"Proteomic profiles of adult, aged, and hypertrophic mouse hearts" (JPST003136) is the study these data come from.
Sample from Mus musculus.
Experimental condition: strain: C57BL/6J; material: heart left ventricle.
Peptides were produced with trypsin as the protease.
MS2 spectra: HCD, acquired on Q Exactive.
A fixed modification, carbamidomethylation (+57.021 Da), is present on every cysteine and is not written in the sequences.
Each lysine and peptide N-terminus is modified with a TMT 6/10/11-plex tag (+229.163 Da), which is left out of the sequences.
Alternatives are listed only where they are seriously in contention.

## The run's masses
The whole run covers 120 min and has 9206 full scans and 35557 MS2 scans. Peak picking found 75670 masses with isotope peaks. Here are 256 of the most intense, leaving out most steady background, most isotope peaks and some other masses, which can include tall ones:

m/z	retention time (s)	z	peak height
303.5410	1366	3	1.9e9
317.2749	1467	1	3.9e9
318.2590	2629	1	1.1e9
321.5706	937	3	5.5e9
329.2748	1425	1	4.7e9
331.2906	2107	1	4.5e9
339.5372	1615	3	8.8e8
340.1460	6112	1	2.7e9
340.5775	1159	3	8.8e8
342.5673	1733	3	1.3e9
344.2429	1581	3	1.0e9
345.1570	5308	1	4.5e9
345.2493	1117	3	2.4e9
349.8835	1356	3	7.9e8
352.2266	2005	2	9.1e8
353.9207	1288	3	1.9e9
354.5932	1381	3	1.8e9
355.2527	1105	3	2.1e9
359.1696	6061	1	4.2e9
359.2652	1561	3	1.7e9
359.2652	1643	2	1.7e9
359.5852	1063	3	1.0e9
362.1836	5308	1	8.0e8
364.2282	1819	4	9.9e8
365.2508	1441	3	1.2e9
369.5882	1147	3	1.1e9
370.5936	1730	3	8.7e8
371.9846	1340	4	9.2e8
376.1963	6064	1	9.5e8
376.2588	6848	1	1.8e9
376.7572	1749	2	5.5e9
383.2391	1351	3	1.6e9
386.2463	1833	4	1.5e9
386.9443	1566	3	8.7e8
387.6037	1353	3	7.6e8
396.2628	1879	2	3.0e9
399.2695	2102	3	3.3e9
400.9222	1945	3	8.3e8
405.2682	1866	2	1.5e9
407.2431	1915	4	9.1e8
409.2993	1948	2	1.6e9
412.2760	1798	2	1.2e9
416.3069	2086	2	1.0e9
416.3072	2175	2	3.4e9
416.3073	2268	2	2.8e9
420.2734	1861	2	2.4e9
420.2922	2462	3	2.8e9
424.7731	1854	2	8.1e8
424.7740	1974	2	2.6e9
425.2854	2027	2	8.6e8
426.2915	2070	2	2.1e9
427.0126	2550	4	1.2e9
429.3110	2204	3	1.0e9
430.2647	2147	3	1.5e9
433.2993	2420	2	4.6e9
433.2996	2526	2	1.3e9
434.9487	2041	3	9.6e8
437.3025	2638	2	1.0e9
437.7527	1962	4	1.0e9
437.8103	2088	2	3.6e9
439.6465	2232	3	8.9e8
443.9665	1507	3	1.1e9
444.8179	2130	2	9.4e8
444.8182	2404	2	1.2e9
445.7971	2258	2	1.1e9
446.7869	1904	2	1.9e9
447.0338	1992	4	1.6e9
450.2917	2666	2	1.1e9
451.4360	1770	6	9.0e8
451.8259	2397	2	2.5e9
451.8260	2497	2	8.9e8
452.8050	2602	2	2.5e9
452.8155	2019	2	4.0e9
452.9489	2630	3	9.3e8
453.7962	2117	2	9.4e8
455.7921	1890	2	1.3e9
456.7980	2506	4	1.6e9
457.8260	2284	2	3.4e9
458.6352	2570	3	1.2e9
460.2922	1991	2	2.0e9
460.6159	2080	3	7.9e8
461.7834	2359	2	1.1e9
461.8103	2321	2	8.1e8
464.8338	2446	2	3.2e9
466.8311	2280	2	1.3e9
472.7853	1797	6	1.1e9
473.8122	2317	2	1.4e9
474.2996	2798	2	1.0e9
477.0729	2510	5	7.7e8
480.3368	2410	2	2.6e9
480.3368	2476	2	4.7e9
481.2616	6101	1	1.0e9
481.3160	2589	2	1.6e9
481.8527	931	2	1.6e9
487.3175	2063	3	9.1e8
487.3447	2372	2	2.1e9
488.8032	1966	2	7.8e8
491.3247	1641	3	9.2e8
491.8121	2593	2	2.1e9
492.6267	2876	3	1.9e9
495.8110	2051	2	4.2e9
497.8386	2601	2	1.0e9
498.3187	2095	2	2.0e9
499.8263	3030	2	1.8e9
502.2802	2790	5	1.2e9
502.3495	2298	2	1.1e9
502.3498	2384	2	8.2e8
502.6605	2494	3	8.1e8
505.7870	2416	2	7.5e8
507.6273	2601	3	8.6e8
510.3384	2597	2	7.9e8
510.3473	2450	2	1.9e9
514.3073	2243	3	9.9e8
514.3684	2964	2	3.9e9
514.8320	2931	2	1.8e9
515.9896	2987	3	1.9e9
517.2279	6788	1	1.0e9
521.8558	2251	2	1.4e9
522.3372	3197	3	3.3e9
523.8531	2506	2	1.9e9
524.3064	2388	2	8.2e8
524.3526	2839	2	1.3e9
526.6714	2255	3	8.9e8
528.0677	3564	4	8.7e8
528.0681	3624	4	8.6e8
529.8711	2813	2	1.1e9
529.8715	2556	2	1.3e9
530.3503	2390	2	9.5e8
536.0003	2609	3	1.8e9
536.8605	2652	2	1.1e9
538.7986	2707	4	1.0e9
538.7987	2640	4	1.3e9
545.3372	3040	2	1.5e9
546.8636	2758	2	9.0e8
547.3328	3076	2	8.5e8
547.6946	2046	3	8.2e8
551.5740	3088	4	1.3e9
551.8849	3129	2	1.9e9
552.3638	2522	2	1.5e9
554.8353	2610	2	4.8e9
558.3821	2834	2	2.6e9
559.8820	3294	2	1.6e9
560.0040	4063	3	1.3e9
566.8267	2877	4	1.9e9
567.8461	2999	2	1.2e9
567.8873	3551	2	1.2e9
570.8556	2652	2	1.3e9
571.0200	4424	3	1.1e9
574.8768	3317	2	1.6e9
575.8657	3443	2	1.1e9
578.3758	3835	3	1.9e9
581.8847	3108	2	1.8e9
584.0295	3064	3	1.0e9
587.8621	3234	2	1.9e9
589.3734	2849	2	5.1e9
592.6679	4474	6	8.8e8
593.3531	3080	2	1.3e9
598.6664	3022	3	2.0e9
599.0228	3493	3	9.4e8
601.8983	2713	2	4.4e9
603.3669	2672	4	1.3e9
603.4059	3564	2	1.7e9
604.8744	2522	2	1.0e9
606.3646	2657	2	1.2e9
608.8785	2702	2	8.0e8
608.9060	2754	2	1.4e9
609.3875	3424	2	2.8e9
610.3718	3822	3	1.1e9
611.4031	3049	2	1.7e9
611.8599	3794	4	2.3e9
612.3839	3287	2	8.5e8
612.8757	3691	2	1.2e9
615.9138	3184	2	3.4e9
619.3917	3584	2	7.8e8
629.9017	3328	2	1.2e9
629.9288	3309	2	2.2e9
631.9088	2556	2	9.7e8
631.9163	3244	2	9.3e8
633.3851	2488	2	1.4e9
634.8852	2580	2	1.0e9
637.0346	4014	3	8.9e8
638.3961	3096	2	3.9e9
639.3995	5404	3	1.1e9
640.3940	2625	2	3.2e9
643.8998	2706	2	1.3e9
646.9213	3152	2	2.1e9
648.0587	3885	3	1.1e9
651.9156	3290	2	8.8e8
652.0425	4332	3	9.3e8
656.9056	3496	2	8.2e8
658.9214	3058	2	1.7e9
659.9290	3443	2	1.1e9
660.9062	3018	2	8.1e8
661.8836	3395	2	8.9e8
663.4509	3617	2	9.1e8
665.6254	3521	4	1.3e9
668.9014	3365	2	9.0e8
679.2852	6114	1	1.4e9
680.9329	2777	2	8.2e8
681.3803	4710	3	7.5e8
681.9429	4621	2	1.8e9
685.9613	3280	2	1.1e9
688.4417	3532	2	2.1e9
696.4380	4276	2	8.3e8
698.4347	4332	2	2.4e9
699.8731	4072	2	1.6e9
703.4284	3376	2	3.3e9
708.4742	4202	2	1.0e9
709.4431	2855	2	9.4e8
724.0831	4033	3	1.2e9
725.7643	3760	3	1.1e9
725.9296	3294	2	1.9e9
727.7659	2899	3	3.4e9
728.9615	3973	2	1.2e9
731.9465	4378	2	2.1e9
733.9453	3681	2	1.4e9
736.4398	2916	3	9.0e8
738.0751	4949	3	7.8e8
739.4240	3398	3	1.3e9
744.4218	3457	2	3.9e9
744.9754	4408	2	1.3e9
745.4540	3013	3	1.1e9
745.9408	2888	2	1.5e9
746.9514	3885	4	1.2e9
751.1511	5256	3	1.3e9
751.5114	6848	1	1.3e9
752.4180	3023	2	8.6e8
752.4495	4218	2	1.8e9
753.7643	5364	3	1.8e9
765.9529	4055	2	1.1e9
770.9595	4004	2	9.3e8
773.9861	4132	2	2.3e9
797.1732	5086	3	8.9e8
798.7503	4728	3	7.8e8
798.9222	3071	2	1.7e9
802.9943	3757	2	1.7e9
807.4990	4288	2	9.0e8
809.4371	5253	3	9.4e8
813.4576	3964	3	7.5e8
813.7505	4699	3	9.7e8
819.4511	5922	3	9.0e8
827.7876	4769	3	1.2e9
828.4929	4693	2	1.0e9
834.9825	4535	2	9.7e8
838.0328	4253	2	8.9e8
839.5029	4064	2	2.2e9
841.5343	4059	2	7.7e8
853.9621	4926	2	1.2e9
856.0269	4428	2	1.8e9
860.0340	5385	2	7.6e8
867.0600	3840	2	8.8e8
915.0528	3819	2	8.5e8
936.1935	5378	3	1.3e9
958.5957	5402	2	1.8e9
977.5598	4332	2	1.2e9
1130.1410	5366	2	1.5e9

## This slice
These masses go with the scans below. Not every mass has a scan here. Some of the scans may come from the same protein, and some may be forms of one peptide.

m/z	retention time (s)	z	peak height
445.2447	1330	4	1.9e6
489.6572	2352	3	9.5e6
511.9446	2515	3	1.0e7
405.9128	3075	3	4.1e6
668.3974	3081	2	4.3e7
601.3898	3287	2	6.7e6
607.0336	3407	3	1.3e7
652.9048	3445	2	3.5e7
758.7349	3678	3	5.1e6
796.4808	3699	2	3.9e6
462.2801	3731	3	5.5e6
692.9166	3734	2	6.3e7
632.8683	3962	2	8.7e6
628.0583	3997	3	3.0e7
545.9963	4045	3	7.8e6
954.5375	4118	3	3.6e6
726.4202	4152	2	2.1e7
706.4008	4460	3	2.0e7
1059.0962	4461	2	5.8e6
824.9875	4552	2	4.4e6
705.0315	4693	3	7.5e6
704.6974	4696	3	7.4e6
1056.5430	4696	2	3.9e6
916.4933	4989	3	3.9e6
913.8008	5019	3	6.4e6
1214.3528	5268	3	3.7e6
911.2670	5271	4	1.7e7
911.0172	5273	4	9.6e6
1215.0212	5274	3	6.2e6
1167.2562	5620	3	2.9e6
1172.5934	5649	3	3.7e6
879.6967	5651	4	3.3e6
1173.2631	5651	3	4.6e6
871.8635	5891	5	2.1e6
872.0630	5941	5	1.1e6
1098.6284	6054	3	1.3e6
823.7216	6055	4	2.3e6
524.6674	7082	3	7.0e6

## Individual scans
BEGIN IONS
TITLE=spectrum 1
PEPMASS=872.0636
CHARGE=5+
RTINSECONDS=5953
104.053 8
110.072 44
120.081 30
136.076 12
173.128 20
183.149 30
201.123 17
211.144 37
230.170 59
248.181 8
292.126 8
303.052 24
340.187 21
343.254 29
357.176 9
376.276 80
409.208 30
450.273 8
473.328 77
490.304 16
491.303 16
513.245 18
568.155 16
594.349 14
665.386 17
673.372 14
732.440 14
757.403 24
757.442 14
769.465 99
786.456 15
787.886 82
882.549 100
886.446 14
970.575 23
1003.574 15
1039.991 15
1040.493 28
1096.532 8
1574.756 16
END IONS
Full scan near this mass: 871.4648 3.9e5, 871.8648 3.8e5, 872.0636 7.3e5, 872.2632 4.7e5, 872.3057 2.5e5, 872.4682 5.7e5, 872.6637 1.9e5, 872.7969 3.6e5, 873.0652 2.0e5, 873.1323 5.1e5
Annotated peaks:
376.276 → y_1
491.303 → y_2
757.403 → y_4
886.446 → y_5
1574.756 → y_11
787.886 → y_11++
1039.991 → y_15++
1096.532 → y_16++
343.254 → b_1
769.465 → b_5
882.549 → b_6
173.128 → internal-SL-CO
183.149 → internal-LP-CO
201.123 → internal-SL
211.144 → internal-LP
340.187 → internal-PIE
357.176 → internal-LQD
110.072 → imm. H
120.081 → imm. F
136.076 → imm. Y
230.170 → intact tag
1040.493 → y_15++ M+1
Sequence: LPTIDLPIESVSLSLQDLIGYFHPPDEHLEHEDK isolated at M+1
Probability correct: 85%
Next best: something else (15%)

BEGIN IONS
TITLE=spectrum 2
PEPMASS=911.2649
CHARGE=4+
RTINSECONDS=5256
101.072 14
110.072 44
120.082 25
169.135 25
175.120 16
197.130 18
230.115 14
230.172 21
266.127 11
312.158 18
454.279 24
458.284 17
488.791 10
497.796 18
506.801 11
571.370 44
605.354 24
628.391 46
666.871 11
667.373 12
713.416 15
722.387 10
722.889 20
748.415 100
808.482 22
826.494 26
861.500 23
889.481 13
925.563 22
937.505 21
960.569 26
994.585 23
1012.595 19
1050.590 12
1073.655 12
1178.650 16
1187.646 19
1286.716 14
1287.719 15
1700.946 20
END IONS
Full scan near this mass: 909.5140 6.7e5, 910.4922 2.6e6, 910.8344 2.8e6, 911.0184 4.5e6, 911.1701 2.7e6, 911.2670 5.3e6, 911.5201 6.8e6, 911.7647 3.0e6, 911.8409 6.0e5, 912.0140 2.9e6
Annotated peaks:
175.120 → y_1
748.415 → y_6
861.500 → y_7
960.569 → y_8
1073.655 → y_9
1700.946 → y_15
458.284 → b_2
571.370 → b_3
628.391 → b_4
826.494 → b_6
925.563 → b_7
1012.595 → b_8
808.482 → b_6-H2O
994.585 → b_8-H2O
169.135 → internal-PV-CO
197.130 → internal-PV
230.115 → internal-TQ
312.158 → internal-PVD
101.072 → imm. Q
110.072 → imm. H
120.082 → imm. F
230.172 → intact tag
Sequence: DLLGPTVSLTQAAFTPVPVDTSQIVLPPHLER isolated at M+1
Probability correct: 90%
Next best: nothing close

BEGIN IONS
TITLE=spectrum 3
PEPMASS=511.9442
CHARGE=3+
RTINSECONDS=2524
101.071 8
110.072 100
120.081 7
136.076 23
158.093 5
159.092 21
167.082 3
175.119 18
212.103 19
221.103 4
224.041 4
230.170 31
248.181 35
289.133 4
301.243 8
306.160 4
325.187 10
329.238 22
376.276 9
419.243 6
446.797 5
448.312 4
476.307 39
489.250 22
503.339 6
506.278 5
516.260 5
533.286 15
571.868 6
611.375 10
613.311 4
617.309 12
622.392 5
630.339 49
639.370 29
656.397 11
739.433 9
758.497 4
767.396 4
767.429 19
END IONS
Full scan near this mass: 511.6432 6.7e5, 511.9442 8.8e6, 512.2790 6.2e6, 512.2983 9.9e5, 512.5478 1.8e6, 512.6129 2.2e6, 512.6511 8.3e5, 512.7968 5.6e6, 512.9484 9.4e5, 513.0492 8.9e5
Annotated peaks:
175.119 → y_1
306.160 → y_2
419.243 → y_3
533.286 → y_4
630.339 → y_5
767.396 → y_6
329.238 → b_1
476.307 → b_2
639.370 → b_3
767.429 → b_4
158.093 → y_1-NH3
289.133 → y_2-NH3
516.260 → y_4-NH3
613.311 → y_5-NH3
301.243 → a_1
448.312 → a_2
611.375 → a_3
739.433 → a_4
212.103 → internal-PN
325.187 → internal-PNL
101.071 → imm. Q
110.072 → imm. H
120.081 → imm. F
136.076 → imm. Y
230.170 → intact tag
Sequence: VFYQHPNLMR
Probability correct: 99%
Next best: nothing close

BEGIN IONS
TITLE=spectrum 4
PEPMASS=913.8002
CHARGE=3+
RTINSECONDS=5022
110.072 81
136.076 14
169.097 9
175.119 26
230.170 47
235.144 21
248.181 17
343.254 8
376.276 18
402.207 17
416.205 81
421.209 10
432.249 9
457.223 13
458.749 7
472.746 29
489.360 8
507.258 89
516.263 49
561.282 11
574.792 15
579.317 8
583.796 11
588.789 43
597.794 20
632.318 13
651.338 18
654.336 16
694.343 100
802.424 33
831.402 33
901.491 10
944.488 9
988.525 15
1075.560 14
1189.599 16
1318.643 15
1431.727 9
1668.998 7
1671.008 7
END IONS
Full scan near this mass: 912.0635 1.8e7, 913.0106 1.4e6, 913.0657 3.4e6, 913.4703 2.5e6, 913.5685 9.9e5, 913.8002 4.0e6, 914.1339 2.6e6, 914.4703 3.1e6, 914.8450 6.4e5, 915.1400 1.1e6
Annotated peaks:
175.119 → y_1
561.282 → y_5
632.318 → y_6
802.424 → y_8
901.491 → y_9
988.525 → y_10
1075.560 → y_11
1189.599 → y_12
1318.643 → y_13
1431.727 → y_14
432.249 → b_2
579.317 → b_3
694.343 → b_4
831.402 → b_5
416.205 → b_5++
944.488 → b_6
472.746 → b_6++
516.263 → b_7++
597.794 → b_8++
654.336 → b_9++
457.223 → y_4-NH3
507.258 → b_7-H2O++
588.789 → b_8-H2O++
169.097 → internal-PA
110.072 → imm. H
136.076 → imm. Y
230.170 → intact tag
Sequence: AMFDHLSYLLENSSVGLASPAMR isolated at M+1
Probability correct: 99%
Next best: nothing close

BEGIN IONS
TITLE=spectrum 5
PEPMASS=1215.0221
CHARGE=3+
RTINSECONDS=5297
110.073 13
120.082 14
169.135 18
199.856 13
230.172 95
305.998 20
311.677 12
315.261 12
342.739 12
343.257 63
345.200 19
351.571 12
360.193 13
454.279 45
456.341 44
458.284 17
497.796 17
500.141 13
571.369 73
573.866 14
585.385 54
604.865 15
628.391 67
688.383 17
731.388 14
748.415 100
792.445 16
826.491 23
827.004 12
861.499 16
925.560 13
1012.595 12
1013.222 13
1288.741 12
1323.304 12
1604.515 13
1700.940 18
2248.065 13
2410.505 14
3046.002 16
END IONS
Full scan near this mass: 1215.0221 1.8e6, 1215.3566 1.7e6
Annotated peaks:
748.415 → y_6
861.499 → y_7
1288.741 → y_11
1700.940 → y_15
345.200 → b_1
458.284 → b_2
571.369 → b_3
628.391 → b_4
826.491 → b_6
925.560 → b_7
1012.595 → b_8
731.388 → y_6-NH3
110.073 → imm. H
120.082 → imm. F
230.172 → intact tag
Sequence: DLLGPTVSLTQAAFTPVPVDTSQIVLPPHLER isolated at M+2
Probability correct: 90%
Next best: nothing close

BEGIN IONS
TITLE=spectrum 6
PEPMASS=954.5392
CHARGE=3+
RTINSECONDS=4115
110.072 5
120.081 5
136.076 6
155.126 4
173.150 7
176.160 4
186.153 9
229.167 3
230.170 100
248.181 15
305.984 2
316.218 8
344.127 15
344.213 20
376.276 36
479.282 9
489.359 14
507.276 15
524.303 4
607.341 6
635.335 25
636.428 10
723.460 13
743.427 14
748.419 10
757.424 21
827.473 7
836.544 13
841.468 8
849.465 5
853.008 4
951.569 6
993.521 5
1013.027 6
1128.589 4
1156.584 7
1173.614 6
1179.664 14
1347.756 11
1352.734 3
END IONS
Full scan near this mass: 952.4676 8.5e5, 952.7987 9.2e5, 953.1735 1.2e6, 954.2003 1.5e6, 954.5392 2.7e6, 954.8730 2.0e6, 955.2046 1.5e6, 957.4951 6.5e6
Annotated peaks:
376.276 → y_1
489.359 → y_2
636.428 → y_3
723.460 → y_4
836.544 → y_5
951.569 → y_6
1179.664 → y_8
1347.756 → y_10
853.008 → y_11++
344.213 → b_1
507.276 → b_2
635.335 → b_3
748.419 → b_4
849.465 → b_5
993.521 → b_7
1156.584 → b_8
757.424 → b_9++
841.468 → b_11++
1013.027 → b_14++
316.218 → a_1
479.282 → a_2
607.341 → a_3
1128.589 → a_8
344.127 → internal-PMD
120.081 → imm. F
136.076 → imm. Y
230.170 → intact tag
Sequence: NYQLTSGYKPAPMDLSFIK isolated at M+1
Probability correct: 99%
Next best: nothing close

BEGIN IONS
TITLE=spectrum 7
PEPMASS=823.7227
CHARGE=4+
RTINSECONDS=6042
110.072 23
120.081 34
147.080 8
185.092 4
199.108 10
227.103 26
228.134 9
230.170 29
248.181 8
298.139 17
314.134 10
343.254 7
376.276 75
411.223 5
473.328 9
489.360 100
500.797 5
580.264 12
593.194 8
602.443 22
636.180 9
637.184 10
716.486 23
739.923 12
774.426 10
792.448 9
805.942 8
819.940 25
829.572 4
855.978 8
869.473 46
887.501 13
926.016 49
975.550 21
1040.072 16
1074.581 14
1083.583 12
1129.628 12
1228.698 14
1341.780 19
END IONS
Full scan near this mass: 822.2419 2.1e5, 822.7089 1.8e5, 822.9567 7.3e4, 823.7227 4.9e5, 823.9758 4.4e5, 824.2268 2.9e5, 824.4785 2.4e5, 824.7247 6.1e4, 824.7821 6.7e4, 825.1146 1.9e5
Annotated peaks:
376.276 → y_1
489.360 → y_2
602.443 → y_3
716.486 → y_4
829.572 → y_5
343.254 → b_1
774.426 → b_6
887.501 → b_7
1129.628 → b_9
1228.698 → b_10
1341.780 → b_11
739.923 → b_12++
819.940 → b_13++
869.473 → b_14++
926.016 → b_15++
975.550 → b_16++
1040.072 → b_17++
1083.583 → b_18++
1074.581 → b_18-H2O++
185.092 → internal-SP
199.108 → internal-PE-CO
227.103 → internal-PE
228.134 → internal-LN
298.139 → internal-PEA
314.134 → internal-ESP
411.223 → internal-PEAL
110.072 → imm. H
230.170 → intact tag
Sequence: LEASSGILEVLHCVLVESPEALNIIK
Probability correct: 99%
Next best: nothing close

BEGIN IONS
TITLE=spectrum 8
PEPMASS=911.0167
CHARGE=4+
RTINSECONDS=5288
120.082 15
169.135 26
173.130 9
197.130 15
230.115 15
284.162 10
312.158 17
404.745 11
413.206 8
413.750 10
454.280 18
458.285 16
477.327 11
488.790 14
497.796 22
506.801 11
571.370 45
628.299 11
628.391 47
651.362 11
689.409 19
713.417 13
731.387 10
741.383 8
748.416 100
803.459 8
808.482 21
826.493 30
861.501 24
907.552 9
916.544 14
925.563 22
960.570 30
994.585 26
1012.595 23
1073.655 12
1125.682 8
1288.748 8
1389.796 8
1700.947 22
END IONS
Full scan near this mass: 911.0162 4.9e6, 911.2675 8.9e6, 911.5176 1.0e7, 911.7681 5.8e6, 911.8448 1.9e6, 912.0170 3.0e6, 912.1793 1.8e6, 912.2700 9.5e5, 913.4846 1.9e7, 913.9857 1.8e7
Annotated peaks:
651.362 → y_5
748.416 → y_6
861.501 → y_7
960.570 → y_8
1073.655 → y_9
1288.748 → y_11
1389.796 → y_12
1700.947 → y_15
458.285 → b_2
571.370 → b_3
628.391 → b_4
826.493 → b_6
925.563 → b_7
1012.595 → b_8
1125.682 → b_9
731.387 → y_6-NH3
808.482 → b_6-H2O
907.552 → b_7-H2O
994.585 → b_8-H2O
169.135 → internal-PV-CO
197.130 → internal-PV
230.115 → internal-TQ
312.158 → internal-PVD
413.206 → internal-PVDT
628.299 → internal-PVDTSQ
120.082 → imm. F
Sequence: DLLGPTVSLTQAAFTPVPVDTSQIVLPPHLER
Probability correct: 90%
Next best: nothing close

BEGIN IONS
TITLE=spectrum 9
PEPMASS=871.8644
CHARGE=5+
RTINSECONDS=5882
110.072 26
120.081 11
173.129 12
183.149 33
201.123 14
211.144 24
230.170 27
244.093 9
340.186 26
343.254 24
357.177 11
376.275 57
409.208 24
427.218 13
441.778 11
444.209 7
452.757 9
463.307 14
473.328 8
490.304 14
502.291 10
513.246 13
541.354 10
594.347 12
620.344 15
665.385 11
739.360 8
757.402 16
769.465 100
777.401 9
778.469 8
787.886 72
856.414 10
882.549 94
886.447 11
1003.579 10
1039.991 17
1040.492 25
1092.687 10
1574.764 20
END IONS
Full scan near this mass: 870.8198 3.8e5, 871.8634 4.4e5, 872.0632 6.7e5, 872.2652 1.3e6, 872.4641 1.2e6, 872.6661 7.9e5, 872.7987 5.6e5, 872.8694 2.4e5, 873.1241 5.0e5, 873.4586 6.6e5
Annotated peaks:
376.275 → y_1
620.344 → y_3
757.402 → y_4
886.447 → y_5
739.360 → y_10++
1574.764 → y_11
787.886 → y_11++
856.414 → y_12++
1039.991 → y_15++
343.254 → b_1
541.354 → b_3
769.465 → b_5
882.549 → b_6
1092.687 → b_8
173.129 → internal-SL-CO
183.149 → internal-LP-CO
201.123 → internal-SL
211.144 → internal-LP
244.093 → internal-QD
340.186 → internal-PIE
357.177 → internal-LQD
427.218 → internal-PTID
444.209 → internal-SLQD
110.072 → imm. H
120.081 → imm. F
230.170 → intact tag
1040.492 → y_15++ M+1
Sequence: LPTIDLPIESVSLSLQDLIGYFHPPDEHLEHEDK
Probability correct: 90%
Next best: nothing close

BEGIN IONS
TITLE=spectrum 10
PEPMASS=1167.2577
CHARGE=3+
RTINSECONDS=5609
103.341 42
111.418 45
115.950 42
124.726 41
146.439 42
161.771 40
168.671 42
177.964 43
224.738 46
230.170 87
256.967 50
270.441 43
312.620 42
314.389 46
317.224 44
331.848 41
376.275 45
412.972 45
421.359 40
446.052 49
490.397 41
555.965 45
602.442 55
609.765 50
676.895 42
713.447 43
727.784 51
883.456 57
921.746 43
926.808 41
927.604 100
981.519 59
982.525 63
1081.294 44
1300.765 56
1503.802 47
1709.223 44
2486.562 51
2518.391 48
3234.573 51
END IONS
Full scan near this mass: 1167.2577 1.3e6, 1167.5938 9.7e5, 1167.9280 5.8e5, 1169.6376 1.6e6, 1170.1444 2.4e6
Annotated peaks:
376.275 → y_1
602.442 → y_3
927.604 → y_6
1300.765 → y_9
981.519 → b_7
230.170 → intact tag
982.525 → b_7 M+1
Sequence: FSSPSFVSISNDCYQYSPEFPLDILK isolated at M+1
Probability correct: 55%
Next best: something else (45%)

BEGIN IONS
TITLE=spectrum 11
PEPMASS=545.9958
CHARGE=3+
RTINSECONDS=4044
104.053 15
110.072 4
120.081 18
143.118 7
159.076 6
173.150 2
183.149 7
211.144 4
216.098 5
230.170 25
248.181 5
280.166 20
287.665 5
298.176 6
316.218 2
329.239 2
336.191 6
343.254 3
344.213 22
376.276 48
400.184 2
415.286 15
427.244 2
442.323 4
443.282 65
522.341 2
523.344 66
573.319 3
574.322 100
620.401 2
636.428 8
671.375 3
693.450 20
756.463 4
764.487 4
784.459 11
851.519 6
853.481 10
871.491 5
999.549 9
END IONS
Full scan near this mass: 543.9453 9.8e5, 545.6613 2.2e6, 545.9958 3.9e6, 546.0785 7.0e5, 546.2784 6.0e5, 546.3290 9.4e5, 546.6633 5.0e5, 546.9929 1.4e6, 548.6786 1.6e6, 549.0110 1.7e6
Annotated peaks:
376.276 → y_1
523.344 → y_2
636.428 → y_3
693.450 → y_4
764.487 → y_5
851.519 → y_6
344.213 → b_1
443.282 → b_2
574.322 → b_3
671.375 → b_4
784.459 → b_5
871.491 → b_6
999.549 → b_8
853.481 → b_6-H2O
316.218 → a_1
415.286 → a_2
756.463 → a_5
159.076 → internal-SA
183.149 → internal-PL-CO
211.144 → internal-PL
216.098 → internal-SAG
280.166 → internal-PLS-H2O
298.176 → internal-PLS
104.053 → imm. M
120.081 → imm. F
230.170 → intact tag
Sequence: NVMPLSAGLFK isolated at M+1
Probability correct: 99%
Next best: nothing close

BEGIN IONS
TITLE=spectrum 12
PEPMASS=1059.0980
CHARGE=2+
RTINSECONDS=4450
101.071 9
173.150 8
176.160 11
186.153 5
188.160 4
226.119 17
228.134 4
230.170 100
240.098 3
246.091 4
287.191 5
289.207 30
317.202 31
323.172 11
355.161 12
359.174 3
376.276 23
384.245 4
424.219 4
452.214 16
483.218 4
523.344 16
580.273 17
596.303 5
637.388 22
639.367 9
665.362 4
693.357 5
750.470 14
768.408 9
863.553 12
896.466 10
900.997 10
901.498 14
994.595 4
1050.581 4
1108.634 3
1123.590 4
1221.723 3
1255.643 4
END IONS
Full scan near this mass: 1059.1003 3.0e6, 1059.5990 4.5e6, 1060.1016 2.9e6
Annotated peaks:
376.276 → y_1
523.344 → y_2
637.388 → y_3
750.470 → y_4
863.553 → y_5
994.595 → y_6
1108.634 → y_7
1221.723 → y_8
900.997 → y_13++
317.202 → b_1
639.367 → b_4
768.408 → b_5
896.466 → b_6
1123.590 → b_8
289.207 → a_1
1050.581 → prec-NH3++
226.119 → internal-PQ
228.134 → internal-IN
246.091 → internal-NM
323.172 → internal-PPQ
355.161 → internal-PQE
359.174 → internal-INM
452.214 → internal-PPQE
483.218 → internal-PQEQ
580.273 → internal-PPQEQ
596.303 → internal-PQEQI
693.357 → internal-PPQEQI
101.071 → imm. Q
230.170 → intact tag
901.498 → y_13++ M+1
Sequence: SPPQEQINMLLNFK
Probability correct: 99%
Next best: nothing close

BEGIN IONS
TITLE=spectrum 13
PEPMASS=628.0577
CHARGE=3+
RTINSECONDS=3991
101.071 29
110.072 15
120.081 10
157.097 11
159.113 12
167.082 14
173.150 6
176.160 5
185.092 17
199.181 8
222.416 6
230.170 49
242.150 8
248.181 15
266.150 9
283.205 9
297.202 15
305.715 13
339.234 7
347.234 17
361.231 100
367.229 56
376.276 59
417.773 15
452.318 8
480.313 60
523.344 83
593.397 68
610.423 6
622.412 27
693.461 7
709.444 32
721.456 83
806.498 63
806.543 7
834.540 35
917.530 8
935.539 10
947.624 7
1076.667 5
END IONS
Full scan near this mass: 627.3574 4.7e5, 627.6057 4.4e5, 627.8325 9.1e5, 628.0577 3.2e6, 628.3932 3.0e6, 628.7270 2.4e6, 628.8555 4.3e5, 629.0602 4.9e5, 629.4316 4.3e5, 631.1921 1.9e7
Annotated peaks:
376.276 → y_1
523.344 → y_2
622.412 → y_3
709.444 → y_4
806.498 → y_5
935.539 → y_6
367.229 → b_1
480.313 → b_2
593.397 → b_3
297.202 → b_3++
721.456 → b_4
361.231 → b_4++
834.540 → b_5
417.773 → b_5++
947.624 → b_6
1076.667 → b_7
917.530 → y_6-H2O
339.234 → a_1
452.318 → a_2
693.461 → a_4
806.543 → a_5
157.097 → internal-PS-CO
167.082 → internal-PS-H2O
185.092 → internal-PS
242.150 → internal-LQ
101.071 → imm. Q
110.072 → imm. H
120.081 → imm. F
230.170 → intact tag
Sequence: HILQLIEPSVFK
Probability correct: 99%
Next best: nothing close

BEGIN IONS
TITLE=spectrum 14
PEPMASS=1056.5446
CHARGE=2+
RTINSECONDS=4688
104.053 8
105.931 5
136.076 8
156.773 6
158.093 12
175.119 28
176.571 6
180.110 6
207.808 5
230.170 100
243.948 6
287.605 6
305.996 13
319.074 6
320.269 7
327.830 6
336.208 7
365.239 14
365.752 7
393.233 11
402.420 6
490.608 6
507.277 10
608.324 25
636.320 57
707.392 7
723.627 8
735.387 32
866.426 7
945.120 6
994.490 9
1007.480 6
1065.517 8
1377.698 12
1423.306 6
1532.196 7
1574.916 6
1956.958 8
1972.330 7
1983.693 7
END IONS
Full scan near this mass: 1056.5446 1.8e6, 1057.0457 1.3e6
Annotated peaks:
175.119 → y_1
1377.698 → y_13
393.233 → b_1
507.277 → b_2
636.320 → b_3
735.387 → b_4
866.426 → b_5
994.490 → b_6
1065.517 → b_7
158.093 → y_1-NH3
365.239 → a_1
608.324 → a_3
707.392 → a_4
104.053 → imm. M
136.076 → imm. Y
230.170 → intact tag
Sequence: YNEVMQALNMSAALTAR
Probability correct: 99%
Next best: nothing close

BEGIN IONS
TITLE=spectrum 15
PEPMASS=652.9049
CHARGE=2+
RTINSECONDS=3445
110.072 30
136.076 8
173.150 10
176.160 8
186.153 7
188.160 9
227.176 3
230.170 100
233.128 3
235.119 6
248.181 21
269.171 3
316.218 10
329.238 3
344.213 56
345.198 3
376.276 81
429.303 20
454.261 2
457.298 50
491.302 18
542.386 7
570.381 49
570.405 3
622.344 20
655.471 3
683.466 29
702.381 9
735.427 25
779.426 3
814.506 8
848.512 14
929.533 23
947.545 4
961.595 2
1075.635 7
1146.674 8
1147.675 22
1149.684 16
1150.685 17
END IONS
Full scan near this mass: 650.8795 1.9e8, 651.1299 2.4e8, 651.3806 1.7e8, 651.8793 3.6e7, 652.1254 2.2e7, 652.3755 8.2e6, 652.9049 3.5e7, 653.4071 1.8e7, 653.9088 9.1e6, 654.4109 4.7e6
Annotated peaks:
376.276 → y_1
491.302 → y_2
622.344 → y_3
735.427 → y_4
848.512 → y_5
961.595 → y_6
344.213 → b_1
457.298 → b_2
570.381 → b_3
683.466 → b_4
814.506 → b_5
929.533 → b_6
316.218 → a_1
429.303 → a_2
542.386 → a_3
655.471 → a_4
227.176 → internal-LL
230.170 → intact tag
Sequence: NLLLMDK
Probability correct: 99%
Next best: nothing close

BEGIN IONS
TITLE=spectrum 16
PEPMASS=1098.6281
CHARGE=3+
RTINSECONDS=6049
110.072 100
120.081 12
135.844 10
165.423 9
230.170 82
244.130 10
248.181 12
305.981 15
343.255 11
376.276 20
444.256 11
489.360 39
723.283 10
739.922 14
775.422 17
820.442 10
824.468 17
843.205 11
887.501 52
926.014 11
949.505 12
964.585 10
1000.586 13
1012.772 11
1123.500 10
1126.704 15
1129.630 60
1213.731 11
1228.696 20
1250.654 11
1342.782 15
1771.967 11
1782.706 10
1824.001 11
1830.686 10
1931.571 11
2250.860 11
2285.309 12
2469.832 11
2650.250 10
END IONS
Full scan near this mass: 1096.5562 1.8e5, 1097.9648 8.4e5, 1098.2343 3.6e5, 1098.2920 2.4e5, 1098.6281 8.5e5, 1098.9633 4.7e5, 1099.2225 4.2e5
Annotated peaks:
376.276 → y_1
489.360 → y_2
1126.704 → y_8
1213.731 → y_9
1342.782 → y_10
343.255 → b_1
887.501 → b_7
1000.586 → b_8
1129.630 → b_9
1228.696 → b_10
739.922 → b_12++
926.014 → b_15++
110.072 → imm. H
230.170 → intact tag
Sequence: LEASSGILEVLHCVLVESPEALNIIK isolated at M+2
Probability correct: 90%
Next best: nothing close

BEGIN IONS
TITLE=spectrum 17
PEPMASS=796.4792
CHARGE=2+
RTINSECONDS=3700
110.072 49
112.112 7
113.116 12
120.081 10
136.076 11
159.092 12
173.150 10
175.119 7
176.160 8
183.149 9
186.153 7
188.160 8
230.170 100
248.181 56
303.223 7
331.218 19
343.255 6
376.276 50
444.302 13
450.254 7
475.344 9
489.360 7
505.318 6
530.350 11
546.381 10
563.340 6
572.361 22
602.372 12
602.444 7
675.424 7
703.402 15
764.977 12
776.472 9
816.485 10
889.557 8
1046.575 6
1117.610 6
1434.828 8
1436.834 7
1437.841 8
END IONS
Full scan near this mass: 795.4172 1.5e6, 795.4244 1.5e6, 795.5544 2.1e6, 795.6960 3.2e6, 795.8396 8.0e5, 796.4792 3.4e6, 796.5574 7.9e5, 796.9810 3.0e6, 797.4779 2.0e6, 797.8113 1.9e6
Annotated peaks:
376.276 → y_1
475.344 → y_2
546.381 → y_3
675.424 → y_4
776.472 → y_5
889.557 → y_6
331.218 → b_1
444.302 → b_2
572.361 → b_3
703.402 → b_4
816.485 → b_5
1046.575 → b_7
1117.610 → b_8
303.223 → a_1
230.170 → intact tag
Sequence: TIQMLTEAVK
Probability correct: 99%
Next best: nothing close

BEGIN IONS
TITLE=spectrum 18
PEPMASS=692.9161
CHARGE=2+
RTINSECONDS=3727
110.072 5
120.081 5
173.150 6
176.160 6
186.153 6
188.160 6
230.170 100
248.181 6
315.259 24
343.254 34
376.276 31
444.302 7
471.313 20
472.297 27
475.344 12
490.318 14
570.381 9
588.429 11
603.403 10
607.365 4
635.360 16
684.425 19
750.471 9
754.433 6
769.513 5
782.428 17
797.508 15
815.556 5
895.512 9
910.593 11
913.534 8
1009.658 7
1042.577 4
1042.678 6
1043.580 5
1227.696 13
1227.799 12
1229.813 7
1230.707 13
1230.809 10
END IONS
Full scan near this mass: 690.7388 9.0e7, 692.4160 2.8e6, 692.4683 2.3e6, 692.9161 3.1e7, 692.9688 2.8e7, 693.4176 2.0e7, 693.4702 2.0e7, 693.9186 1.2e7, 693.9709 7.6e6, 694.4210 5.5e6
Annotated peaks:
376.276 → y_1
490.318 → y_2
603.403 → y_3
750.471 → y_4
913.534 → y_5
1042.577 → y_6
343.254 → b_1
472.297 → b_2
635.360 → b_3
782.428 → b_4
895.512 → b_5
315.259 → a_1
444.302 → a_2
607.365 → a_3
754.433 → a_4
120.081 → imm. F
230.170 → intact tag
1043.580 → y_6 M+1
Sequence: LEYFINK
Probability correct: 99%
Next best: nothing close

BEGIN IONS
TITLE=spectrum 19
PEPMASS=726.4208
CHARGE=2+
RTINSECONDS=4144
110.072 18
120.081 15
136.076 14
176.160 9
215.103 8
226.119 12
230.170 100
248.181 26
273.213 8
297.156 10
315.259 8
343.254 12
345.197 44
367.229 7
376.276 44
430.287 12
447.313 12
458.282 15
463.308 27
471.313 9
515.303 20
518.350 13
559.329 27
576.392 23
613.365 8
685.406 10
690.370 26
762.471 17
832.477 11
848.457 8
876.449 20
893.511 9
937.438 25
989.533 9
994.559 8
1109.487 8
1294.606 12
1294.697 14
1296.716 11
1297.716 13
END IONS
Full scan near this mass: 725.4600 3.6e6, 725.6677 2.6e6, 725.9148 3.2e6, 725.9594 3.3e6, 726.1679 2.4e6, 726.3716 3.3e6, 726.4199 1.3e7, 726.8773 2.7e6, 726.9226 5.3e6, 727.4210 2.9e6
Annotated peaks:
376.276 → y_1
463.308 → y_2
576.392 → y_3
762.471 → y_4
893.511 → y_5
994.559 → y_6
345.197 → b_1
458.282 → b_2
559.329 → b_3
690.370 → b_4
876.449 → b_5
989.533 → b_6
430.287 → a_2
848.457 → a_5
230.170 → intact tag
Sequence: DITMWLSK
Probability correct: 99%
Next best: nothing close

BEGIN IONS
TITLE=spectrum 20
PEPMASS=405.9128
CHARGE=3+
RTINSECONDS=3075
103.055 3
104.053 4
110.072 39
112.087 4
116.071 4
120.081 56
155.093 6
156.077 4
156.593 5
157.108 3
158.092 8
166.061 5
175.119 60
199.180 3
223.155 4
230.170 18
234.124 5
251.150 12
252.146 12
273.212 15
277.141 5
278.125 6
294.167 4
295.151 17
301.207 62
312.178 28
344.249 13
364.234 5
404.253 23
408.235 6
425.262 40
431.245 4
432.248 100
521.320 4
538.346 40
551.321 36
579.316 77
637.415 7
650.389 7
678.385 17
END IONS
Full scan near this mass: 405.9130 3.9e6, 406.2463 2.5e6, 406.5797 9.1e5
Annotated peaks:
175.119 → y_1
312.178 → y_2
156.593 → y_2++
425.262 → y_3
538.346 → y_4
637.415 → y_5
301.207 → b_1
432.248 → b_2
579.316 → b_3
678.385 → b_4
157.108 → y_1-H2O
158.092 → y_1-NH3
294.167 → y_2-H2O
295.151 → y_2-NH3
408.235 → y_3-NH3
521.320 → y_4-NH3
273.212 → a_1
404.253 → a_2
551.321 → a_3
650.389 → a_4
223.155 → internal-LH-CO
251.150 → internal-LH
364.234 → internal-LLH
104.053 → imm. M
110.072 → imm. H
112.087 → imm. R-NH3
120.081 → imm. F
230.170 → intact tag
Sequence: AMFVLLHR
Probability correct: 99%
Next best: nothing close

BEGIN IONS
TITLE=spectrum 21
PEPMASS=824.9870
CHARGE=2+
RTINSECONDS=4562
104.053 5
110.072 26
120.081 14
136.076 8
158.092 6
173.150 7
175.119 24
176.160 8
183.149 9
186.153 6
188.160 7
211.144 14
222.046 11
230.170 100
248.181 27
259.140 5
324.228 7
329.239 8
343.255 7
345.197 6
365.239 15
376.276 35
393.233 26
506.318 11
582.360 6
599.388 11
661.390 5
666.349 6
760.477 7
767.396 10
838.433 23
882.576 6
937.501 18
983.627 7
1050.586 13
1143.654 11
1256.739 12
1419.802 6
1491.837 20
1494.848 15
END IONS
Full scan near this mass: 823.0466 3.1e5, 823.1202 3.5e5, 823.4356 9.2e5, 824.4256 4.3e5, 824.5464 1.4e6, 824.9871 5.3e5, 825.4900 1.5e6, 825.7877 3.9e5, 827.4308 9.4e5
Annotated peaks:
175.119 → y_1
599.388 → y_5
882.576 → y_8
983.627 → y_9
1143.654 → y_10
1256.739 → y_11
393.233 → b_1
506.318 → b_2
666.349 → b_3
767.396 → b_4
838.433 → b_5
937.501 → b_6
1050.586 → b_7
158.092 → y_1-NH3
259.140 → y_2-NH3
582.360 → y_5-NH3
365.239 → a_1
324.228 → internal-LPL
136.076 → imm. Y
230.170 → intact tag
Sequence: YLCTAVLPLLTR
Probability correct: 99%
Next best: nothing close

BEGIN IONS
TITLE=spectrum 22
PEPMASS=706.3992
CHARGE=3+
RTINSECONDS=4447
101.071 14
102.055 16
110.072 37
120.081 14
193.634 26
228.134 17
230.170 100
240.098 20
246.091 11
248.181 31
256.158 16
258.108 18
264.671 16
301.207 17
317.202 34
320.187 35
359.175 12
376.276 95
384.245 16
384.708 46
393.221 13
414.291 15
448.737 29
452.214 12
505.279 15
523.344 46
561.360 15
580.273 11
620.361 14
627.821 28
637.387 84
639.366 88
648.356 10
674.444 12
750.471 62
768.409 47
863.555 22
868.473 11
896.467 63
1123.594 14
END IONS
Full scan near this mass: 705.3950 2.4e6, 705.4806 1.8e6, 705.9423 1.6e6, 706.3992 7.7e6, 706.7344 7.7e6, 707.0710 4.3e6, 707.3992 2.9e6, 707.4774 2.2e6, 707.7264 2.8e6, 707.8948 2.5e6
Same neutral mass as scan 12, at another charge and at about the same time. Shared peaks include that scan's b_5, b_6, b_8, y_1, y_2, y_3, y_4 and y_5.
Annotated peaks:
376.276 → y_1
523.344 → y_2
637.387 → y_3
750.471 → y_4
863.555 → y_5
317.202 → b_1
639.366 → b_4
768.409 → b_5
896.467 → b_6
1123.594 → b_8
620.361 → y_3-NH3
868.473 → a_6
228.134 → internal-IN
240.098 → internal-QE-H2O
246.091 → internal-NM
258.108 → internal-QE
359.175 → internal-INM
452.214 → internal-PPQE
580.273 → internal-PPQEQ
101.071 → imm. Q
102.055 → imm. E
120.081 → imm. F
230.170 → intact tag
Sequence: SPPQEQINMLLNFK
Probability correct: 99%
Next best: nothing close

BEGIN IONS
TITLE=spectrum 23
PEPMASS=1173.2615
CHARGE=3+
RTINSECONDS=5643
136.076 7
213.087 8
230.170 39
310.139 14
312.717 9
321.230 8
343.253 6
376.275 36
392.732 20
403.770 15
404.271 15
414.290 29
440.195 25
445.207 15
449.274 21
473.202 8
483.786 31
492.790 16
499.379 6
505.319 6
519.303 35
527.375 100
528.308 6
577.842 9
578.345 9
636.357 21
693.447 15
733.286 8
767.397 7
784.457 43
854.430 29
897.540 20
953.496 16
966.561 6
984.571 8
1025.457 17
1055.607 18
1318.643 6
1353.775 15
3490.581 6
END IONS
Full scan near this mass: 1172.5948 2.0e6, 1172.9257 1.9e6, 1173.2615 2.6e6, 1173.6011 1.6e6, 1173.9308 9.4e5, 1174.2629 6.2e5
Annotated peaks:
376.275 → y_1
505.319 → y_2
636.357 → y_3
767.397 → y_4
854.430 → y_5
953.496 → y_6
1025.457 → y_15++
343.253 → b_1
414.290 → b_2
527.375 → b_3
784.457 → b_5
897.540 → b_6
984.571 → b_7
1055.607 → b_8
1353.775 → b_12
966.561 → b_7-H2O
499.379 → a_3
213.087 → internal-PD
310.139 → internal-PPD
473.202 → internal-PPDY
733.286 → internal-PPDYME
136.076 → imm. Y
230.170 → intact tag
Sequence: LALPCLSAVAGALPPDYMESNYVSMMEK isolated at M+2
Probability correct: 98%
Next best: nothing close

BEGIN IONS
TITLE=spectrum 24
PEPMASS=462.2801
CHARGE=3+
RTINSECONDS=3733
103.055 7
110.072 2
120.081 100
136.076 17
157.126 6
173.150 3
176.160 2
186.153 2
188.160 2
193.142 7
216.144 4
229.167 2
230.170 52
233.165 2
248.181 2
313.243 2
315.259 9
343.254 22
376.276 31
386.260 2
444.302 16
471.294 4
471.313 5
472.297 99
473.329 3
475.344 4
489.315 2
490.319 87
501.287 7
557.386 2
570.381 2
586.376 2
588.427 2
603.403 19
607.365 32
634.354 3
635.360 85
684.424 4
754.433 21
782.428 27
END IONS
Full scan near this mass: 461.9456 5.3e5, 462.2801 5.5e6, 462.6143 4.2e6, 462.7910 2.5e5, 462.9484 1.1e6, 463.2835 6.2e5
Same neutral mass as scan 18, in a different charge state and at about the same time. Recurring here: that scan's b_1, b_2, b_3, b_4, y_1, y_2 and y_3.
Annotated peaks:
376.276 → y_1
490.319 → y_2
603.403 → y_3
343.254 → b_1
472.297 → b_2
635.360 → b_3
782.428 → b_4
586.376 → y_3-NH3
315.259 → a_1
444.302 → a_2
607.365 → a_3
754.433 → a_4
120.081 → imm. F
136.076 → imm. Y
230.170 → intact tag
Sequence: LEYFINK
Probability correct: 99%
Next best: nothing close

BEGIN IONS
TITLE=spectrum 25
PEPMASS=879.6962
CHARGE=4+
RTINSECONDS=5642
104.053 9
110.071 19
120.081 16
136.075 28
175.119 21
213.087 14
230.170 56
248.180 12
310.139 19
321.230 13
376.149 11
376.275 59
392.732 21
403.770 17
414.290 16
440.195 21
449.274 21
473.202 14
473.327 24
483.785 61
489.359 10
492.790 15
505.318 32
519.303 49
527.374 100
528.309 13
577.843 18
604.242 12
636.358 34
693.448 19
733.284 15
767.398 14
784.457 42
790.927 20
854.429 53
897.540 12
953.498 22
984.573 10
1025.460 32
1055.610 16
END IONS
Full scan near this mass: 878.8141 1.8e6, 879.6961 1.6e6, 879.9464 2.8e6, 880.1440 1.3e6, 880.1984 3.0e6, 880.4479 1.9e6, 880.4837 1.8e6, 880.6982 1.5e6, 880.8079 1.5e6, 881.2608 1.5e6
Annotated peaks:
376.275 → y_1
505.318 → y_2
636.358 → y_3
767.398 → y_4
854.429 → y_5
953.498 → y_6
1025.460 → y_15++
414.290 → b_2
527.374 → b_3
784.457 → b_5
897.540 → b_6
984.573 → b_7
1055.610 → b_8
213.087 → internal-PD
310.139 → internal-PPD
376.149 → internal-PDY
473.202 → internal-PPDY
604.242 → internal-PPDYM
733.284 → internal-PPDYME
104.053 → imm. M
136.075 → imm. Y
230.170 → intact tag
Sequence: LALPCLSAVAGALPPDYMESNYVSMMEK
Probability correct: 90%
Next best: nothing close

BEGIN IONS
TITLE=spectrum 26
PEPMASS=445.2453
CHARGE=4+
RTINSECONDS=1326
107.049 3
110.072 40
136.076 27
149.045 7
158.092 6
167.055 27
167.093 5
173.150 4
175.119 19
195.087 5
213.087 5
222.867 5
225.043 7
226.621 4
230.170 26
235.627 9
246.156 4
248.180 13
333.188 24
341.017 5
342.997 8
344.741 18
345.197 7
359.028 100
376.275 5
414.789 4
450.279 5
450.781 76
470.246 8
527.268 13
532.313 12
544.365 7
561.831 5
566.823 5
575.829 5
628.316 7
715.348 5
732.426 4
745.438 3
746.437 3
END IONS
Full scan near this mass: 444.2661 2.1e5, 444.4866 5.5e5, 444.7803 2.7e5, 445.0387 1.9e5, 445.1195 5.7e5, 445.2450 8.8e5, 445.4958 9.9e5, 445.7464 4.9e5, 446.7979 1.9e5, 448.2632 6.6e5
Annotated peaks:
175.119 → y_1
246.156 → y_2
333.188 → y_3
470.246 → y_4
235.627 → y_4++
527.268 → y_5
628.316 → y_6
715.348 → y_7
344.741 → b_2++
450.781 → b_4++
532.313 → b_5++
575.829 → b_6++
158.092 → y_1-NH3
226.621 → y_4-H2O++
566.823 → b_6-H2O++
167.093 → internal-GH-CO
195.087 → internal-GH
213.087 → internal-PD
110.072 → imm. H
136.076 → imm. Y
230.170 → intact tag
Sequence: TKPDYSTGHSAR
Probability correct: 99%
Next best: nothing close

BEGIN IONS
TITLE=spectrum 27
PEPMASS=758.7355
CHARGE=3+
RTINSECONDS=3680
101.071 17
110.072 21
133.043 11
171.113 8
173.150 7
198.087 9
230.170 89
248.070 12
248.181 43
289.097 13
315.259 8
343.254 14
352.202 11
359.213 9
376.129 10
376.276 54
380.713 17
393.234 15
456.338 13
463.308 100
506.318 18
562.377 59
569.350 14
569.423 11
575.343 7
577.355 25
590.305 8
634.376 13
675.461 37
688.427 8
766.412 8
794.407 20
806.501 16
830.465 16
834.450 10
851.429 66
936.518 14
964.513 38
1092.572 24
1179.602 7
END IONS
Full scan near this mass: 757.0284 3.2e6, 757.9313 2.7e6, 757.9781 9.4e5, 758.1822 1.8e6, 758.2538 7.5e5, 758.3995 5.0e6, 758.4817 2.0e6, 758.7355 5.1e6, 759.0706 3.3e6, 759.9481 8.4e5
Annotated peaks:
376.276 → y_1
463.308 → y_2
562.377 → y_3
675.461 → y_4
806.501 → y_5
393.234 → b_1
506.318 → b_2
577.355 → b_3
634.376 → b_4
794.407 → b_5
851.429 → b_6
964.513 → b_7
1092.572 → b_8
1179.602 → b_9
766.412 → a_5
936.518 → a_7
171.113 → internal-GL
248.070 → internal-SC
289.097 → internal-CQ
376.129 → internal-QSC
101.071 → imm. Q
133.043 → imm. C(cam)
230.170 → intact tag
Sequence: YLAGCGLQSCQMLVSK isolated at M+1
Probability correct: 99%
Next best: nothing close

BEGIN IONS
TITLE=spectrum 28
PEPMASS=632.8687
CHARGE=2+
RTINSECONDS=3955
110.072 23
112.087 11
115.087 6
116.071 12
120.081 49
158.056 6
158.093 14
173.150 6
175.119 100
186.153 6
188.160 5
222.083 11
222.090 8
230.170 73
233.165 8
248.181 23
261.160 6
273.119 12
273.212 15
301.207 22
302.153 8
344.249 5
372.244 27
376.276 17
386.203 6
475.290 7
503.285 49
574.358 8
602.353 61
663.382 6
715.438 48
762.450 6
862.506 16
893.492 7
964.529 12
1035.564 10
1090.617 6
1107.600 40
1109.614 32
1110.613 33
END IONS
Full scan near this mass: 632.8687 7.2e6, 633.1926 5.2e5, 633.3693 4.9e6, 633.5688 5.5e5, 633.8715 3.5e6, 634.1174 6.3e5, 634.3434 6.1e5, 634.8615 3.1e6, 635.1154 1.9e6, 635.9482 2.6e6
Annotated peaks:
175.119 → y_1
663.382 → y_5
762.450 → y_6
893.492 → y_7
964.529 → y_8
301.207 → b_1
372.244 → b_2
503.285 → b_3
602.353 → b_4
715.438 → b_5
862.506 → b_6
1090.617 → b_8
158.093 → y_1-NH3
273.119 → y_2-NH3
386.203 → y_3-NH3
273.212 → a_1
344.249 → a_2
475.290 → a_3
574.358 → a_4
233.165 → internal-LF-CO
261.160 → internal-LF
302.153 → internal-AMV
112.087 → imm. R-NH3
120.081 → imm. F
230.170 → intact tag
Sequence: AAMVLFLDR
Probability correct: 99%
Next best: nothing close

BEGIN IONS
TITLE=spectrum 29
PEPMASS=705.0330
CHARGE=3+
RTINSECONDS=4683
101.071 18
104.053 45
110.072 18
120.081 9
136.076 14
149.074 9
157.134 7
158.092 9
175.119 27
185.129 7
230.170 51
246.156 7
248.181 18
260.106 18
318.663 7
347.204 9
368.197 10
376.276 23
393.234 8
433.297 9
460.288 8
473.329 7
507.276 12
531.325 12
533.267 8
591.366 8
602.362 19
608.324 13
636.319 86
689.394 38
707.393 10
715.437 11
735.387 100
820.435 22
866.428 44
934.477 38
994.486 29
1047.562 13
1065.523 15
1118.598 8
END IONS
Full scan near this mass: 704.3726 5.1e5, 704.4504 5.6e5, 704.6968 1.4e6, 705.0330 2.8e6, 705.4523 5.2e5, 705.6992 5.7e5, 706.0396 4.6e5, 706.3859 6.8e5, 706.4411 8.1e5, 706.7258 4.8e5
Annotated peaks:
175.119 → y_1
246.156 → y_2
347.204 → y_3
460.288 → y_4
531.325 → y_5
602.362 → y_6
689.394 → y_7
820.435 → y_8
934.477 → y_9
1047.562 → y_10
1118.598 → y_11
393.234 → b_1
507.276 → b_2
636.319 → b_3
735.387 → b_4
866.428 → b_5
994.486 → b_6
1065.523 → b_7
158.092 → y_1-NH3
608.324 → a_3
707.393 → a_4
157.134 → internal-AL-CO
185.129 → internal-AL
260.106 → internal-MQ
101.071 → imm. Q
104.053 → imm. M
136.076 → imm. Y
230.170 → intact tag
Sequence: YNEVMQALNMSAALTAR isolated at M+1
Probability correct: 99%
Next best: nothing close

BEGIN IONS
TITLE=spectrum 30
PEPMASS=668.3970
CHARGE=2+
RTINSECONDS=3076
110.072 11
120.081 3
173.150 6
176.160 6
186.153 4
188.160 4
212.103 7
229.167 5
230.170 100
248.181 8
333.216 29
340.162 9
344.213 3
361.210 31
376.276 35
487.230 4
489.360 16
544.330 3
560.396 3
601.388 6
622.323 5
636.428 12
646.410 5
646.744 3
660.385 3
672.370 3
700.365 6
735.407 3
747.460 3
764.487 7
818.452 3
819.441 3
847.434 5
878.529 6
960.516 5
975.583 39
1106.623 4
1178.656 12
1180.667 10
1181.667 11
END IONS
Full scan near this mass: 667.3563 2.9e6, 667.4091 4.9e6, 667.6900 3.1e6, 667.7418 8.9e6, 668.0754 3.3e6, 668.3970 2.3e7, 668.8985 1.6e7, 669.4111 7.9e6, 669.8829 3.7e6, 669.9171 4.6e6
Annotated peaks:
376.276 → y_1
489.360 → y_2
636.428 → y_3
764.487 → y_4
878.529 → y_5
975.583 → y_6
361.210 → b_1
700.365 → b_4
847.434 → b_5
960.516 → b_6
747.460 → y_4-NH3
333.216 → a_1
672.370 → a_4
819.441 → a_5
212.103 → internal-PN
340.162 → internal-PNQ
487.230 → internal-PNQF
120.081 → imm. F
230.170 → intact tag
Sequence: MPNQFLK
Probability correct: 99%
Next best: nothing close

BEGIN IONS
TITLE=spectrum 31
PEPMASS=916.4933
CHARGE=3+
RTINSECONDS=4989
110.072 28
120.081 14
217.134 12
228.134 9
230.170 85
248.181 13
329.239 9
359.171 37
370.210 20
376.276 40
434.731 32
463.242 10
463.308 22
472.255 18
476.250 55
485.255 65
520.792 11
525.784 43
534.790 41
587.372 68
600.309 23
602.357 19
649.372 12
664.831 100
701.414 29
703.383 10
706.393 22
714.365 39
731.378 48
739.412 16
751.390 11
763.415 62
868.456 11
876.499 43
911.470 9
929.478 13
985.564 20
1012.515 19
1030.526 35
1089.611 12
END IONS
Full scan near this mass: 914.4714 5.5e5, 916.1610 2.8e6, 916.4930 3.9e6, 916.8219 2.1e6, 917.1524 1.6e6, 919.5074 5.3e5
Annotated peaks:
376.276 → y_1
463.308 → y_2
649.372 → y_4
706.393 → y_5
763.415 → y_6
876.499 → y_7
1089.611 → y_9
602.357 → b_4
739.412 → b_5
370.210 → b_5++
868.456 → b_6
434.731 → b_6++
485.255 → b_7++
534.790 → b_8++
600.309 → b_9++
664.831 → b_10++
714.365 → b_11++
476.250 → b_7-H2O++
525.784 → b_8-H2O++
1012.515 → b_17-NH3++
228.134 → internal-LGG
110.072 → imm. H
230.170 → intact tag
Sequence: ALGMHETVMEVMVNVLGGGESK isolated at M+1
Probability correct: 90%
Next best: nothing close

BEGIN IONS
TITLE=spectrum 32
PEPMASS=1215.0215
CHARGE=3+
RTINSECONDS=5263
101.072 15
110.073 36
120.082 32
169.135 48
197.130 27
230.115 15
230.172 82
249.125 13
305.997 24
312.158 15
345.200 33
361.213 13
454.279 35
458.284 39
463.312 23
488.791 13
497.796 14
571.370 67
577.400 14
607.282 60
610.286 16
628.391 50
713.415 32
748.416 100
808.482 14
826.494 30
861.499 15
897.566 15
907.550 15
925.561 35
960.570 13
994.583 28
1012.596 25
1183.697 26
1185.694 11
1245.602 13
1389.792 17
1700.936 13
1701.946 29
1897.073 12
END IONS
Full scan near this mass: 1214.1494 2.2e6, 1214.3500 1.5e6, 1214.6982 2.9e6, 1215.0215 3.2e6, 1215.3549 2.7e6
Annotated peaks:
748.416 → y_6
861.499 → y_7
960.570 → y_8
1389.792 → y_12
1700.936 → y_15
1897.073 → y_17
345.200 → b_1
458.284 → b_2
571.370 → b_3
628.391 → b_4
826.494 → b_6
925.561 → b_7
1012.596 → b_8
1183.697 → y_10-H2O
808.482 → b_6-H2O
907.550 → b_7-H2O
994.583 → b_8-H2O
897.566 → a_7
169.135 → internal-PV-CO
197.130 → internal-PV
230.115 → internal-TQ
249.125 → internal-FT
312.158 → internal-PVD
101.072 → imm. Q
110.073 → imm. H
120.082 → imm. F
230.172 → intact tag
1701.946 → y_15 M+1
Sequence: DLLGPTVSLTQAAFTPVPVDTSQIVLPPHLER isolated at M+2
Probability correct: 90%
Next best: nothing close

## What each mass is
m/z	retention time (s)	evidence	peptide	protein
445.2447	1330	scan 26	TKPDYSTGHSAR	Ryr2
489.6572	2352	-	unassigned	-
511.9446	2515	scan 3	VFYQHPNLMR	Ryr2 (or a close relative)
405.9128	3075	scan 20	AMFVLLHR	Ryr2
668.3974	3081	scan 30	MPNQFLK	Ryr2
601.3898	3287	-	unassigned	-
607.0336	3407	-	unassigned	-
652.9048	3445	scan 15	NLLLMDK	Ryr2
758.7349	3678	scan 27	YLAGCGLQSCQMLVSK isolated at M+1	Ryr2
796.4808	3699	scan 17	TIQMLTEAVK	Ryr2
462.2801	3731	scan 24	LEYFINK	Ryr2
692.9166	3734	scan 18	LEYFINK	Ryr2
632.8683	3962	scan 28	AAMVLFLDR	Ryr2
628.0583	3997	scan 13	HILQLIEPSVFK	Ryr2
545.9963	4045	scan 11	NVMPLSAGLFK isolated at M+1	Ryr2
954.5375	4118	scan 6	NYQLTSGYKPAPMDLSFIK isolated at M+1	Ryr2
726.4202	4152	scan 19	DITMWLSK	Ryr2
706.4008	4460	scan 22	SPPQEQINMLLNFK	Ryr2
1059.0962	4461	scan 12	SPPQEQINMLLNFK	Ryr2
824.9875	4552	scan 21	YLCTAVLPLLTR	Ryr2
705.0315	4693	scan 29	YNEVMQALNMSAALTAR isolated at M+1	Ryr2
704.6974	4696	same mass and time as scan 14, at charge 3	YNEVMQALNMSAALTAR	Ryr2
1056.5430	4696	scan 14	YNEVMQALNMSAALTAR	Ryr2
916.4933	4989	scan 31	ALGMHETVMEVMVNVLGGGESK isolated at M+1	Ryr2 (or a close relative)
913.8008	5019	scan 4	AMFDHLSYLLENSSVGLASPAMR isolated at M+1	Ryr2
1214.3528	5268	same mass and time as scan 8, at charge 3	DLLGPTVSLTQAAFTPVPVDTSQIVLPPHLER	Ryr2
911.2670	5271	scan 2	DLLGPTVSLTQAAFTPVPVDTSQIVLPPHLER isolated at M+1	Ryr2
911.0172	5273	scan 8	DLLGPTVSLTQAAFTPVPVDTSQIVLPPHLER	Ryr2
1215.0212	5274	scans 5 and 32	DLLGPTVSLTQAAFTPVPVDTSQIVLPPHLER isolated at M+2	Ryr2
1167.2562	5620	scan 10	FSSPSFVSISNDCYQYSPEFPLDILK isolated at M+1 (uncertain)	Ryr2, if the peptide is right
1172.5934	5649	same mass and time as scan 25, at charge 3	LALPCLSAVAGALPPDYMESNYVSMMEK	Ryr2
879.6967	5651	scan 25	LALPCLSAVAGALPPDYMESNYVSMMEK	Ryr2
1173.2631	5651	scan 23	LALPCLSAVAGALPPDYMESNYVSMMEK isolated at M+2	Ryr2
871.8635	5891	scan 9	LPTIDLPIESVSLSLQDLIGYFHPPDEHLEHEDK	Ryr2
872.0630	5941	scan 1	LPTIDLPIESVSLSLQDLIGYFHPPDEHLEHEDK isolated at M+1	Ryr2
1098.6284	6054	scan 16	LEASSGILEVLHCVLVESPEALNIIK isolated at M+2	Ryr2
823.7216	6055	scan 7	LEASSGILEVLHCVLVESPEALNIIK	Ryr2
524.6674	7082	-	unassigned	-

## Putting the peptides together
- Scans 1, 2, 3, 4, 5, 6, 7, 8, 9, 11, 12, 13, 14, 15, 16, 17, 18, 19, 20, 21, 22, 23, 24, 25, 26, 27, 28, 29, 30, 31 and 32: 22 peptides of Ryanodine receptor 2 (Ryr2, E9Q401). These scans cover residues 313-319, 442-475, 565-590, 849-880, 969-987, 1246-1253, 1393-1404, 1563-1573, 1600-1606, 1792-1801, 1842-1853, 1943-1959, 1966-1979, 2082-2089, 2153-2184, 2212-2234, 2267-2282, 2465-2473, 2518-2529, 2663-2690 and 2716-2722 of its 4966 residues. 2 of the peptides could also come from a close relative. Scan 10 may belong here too.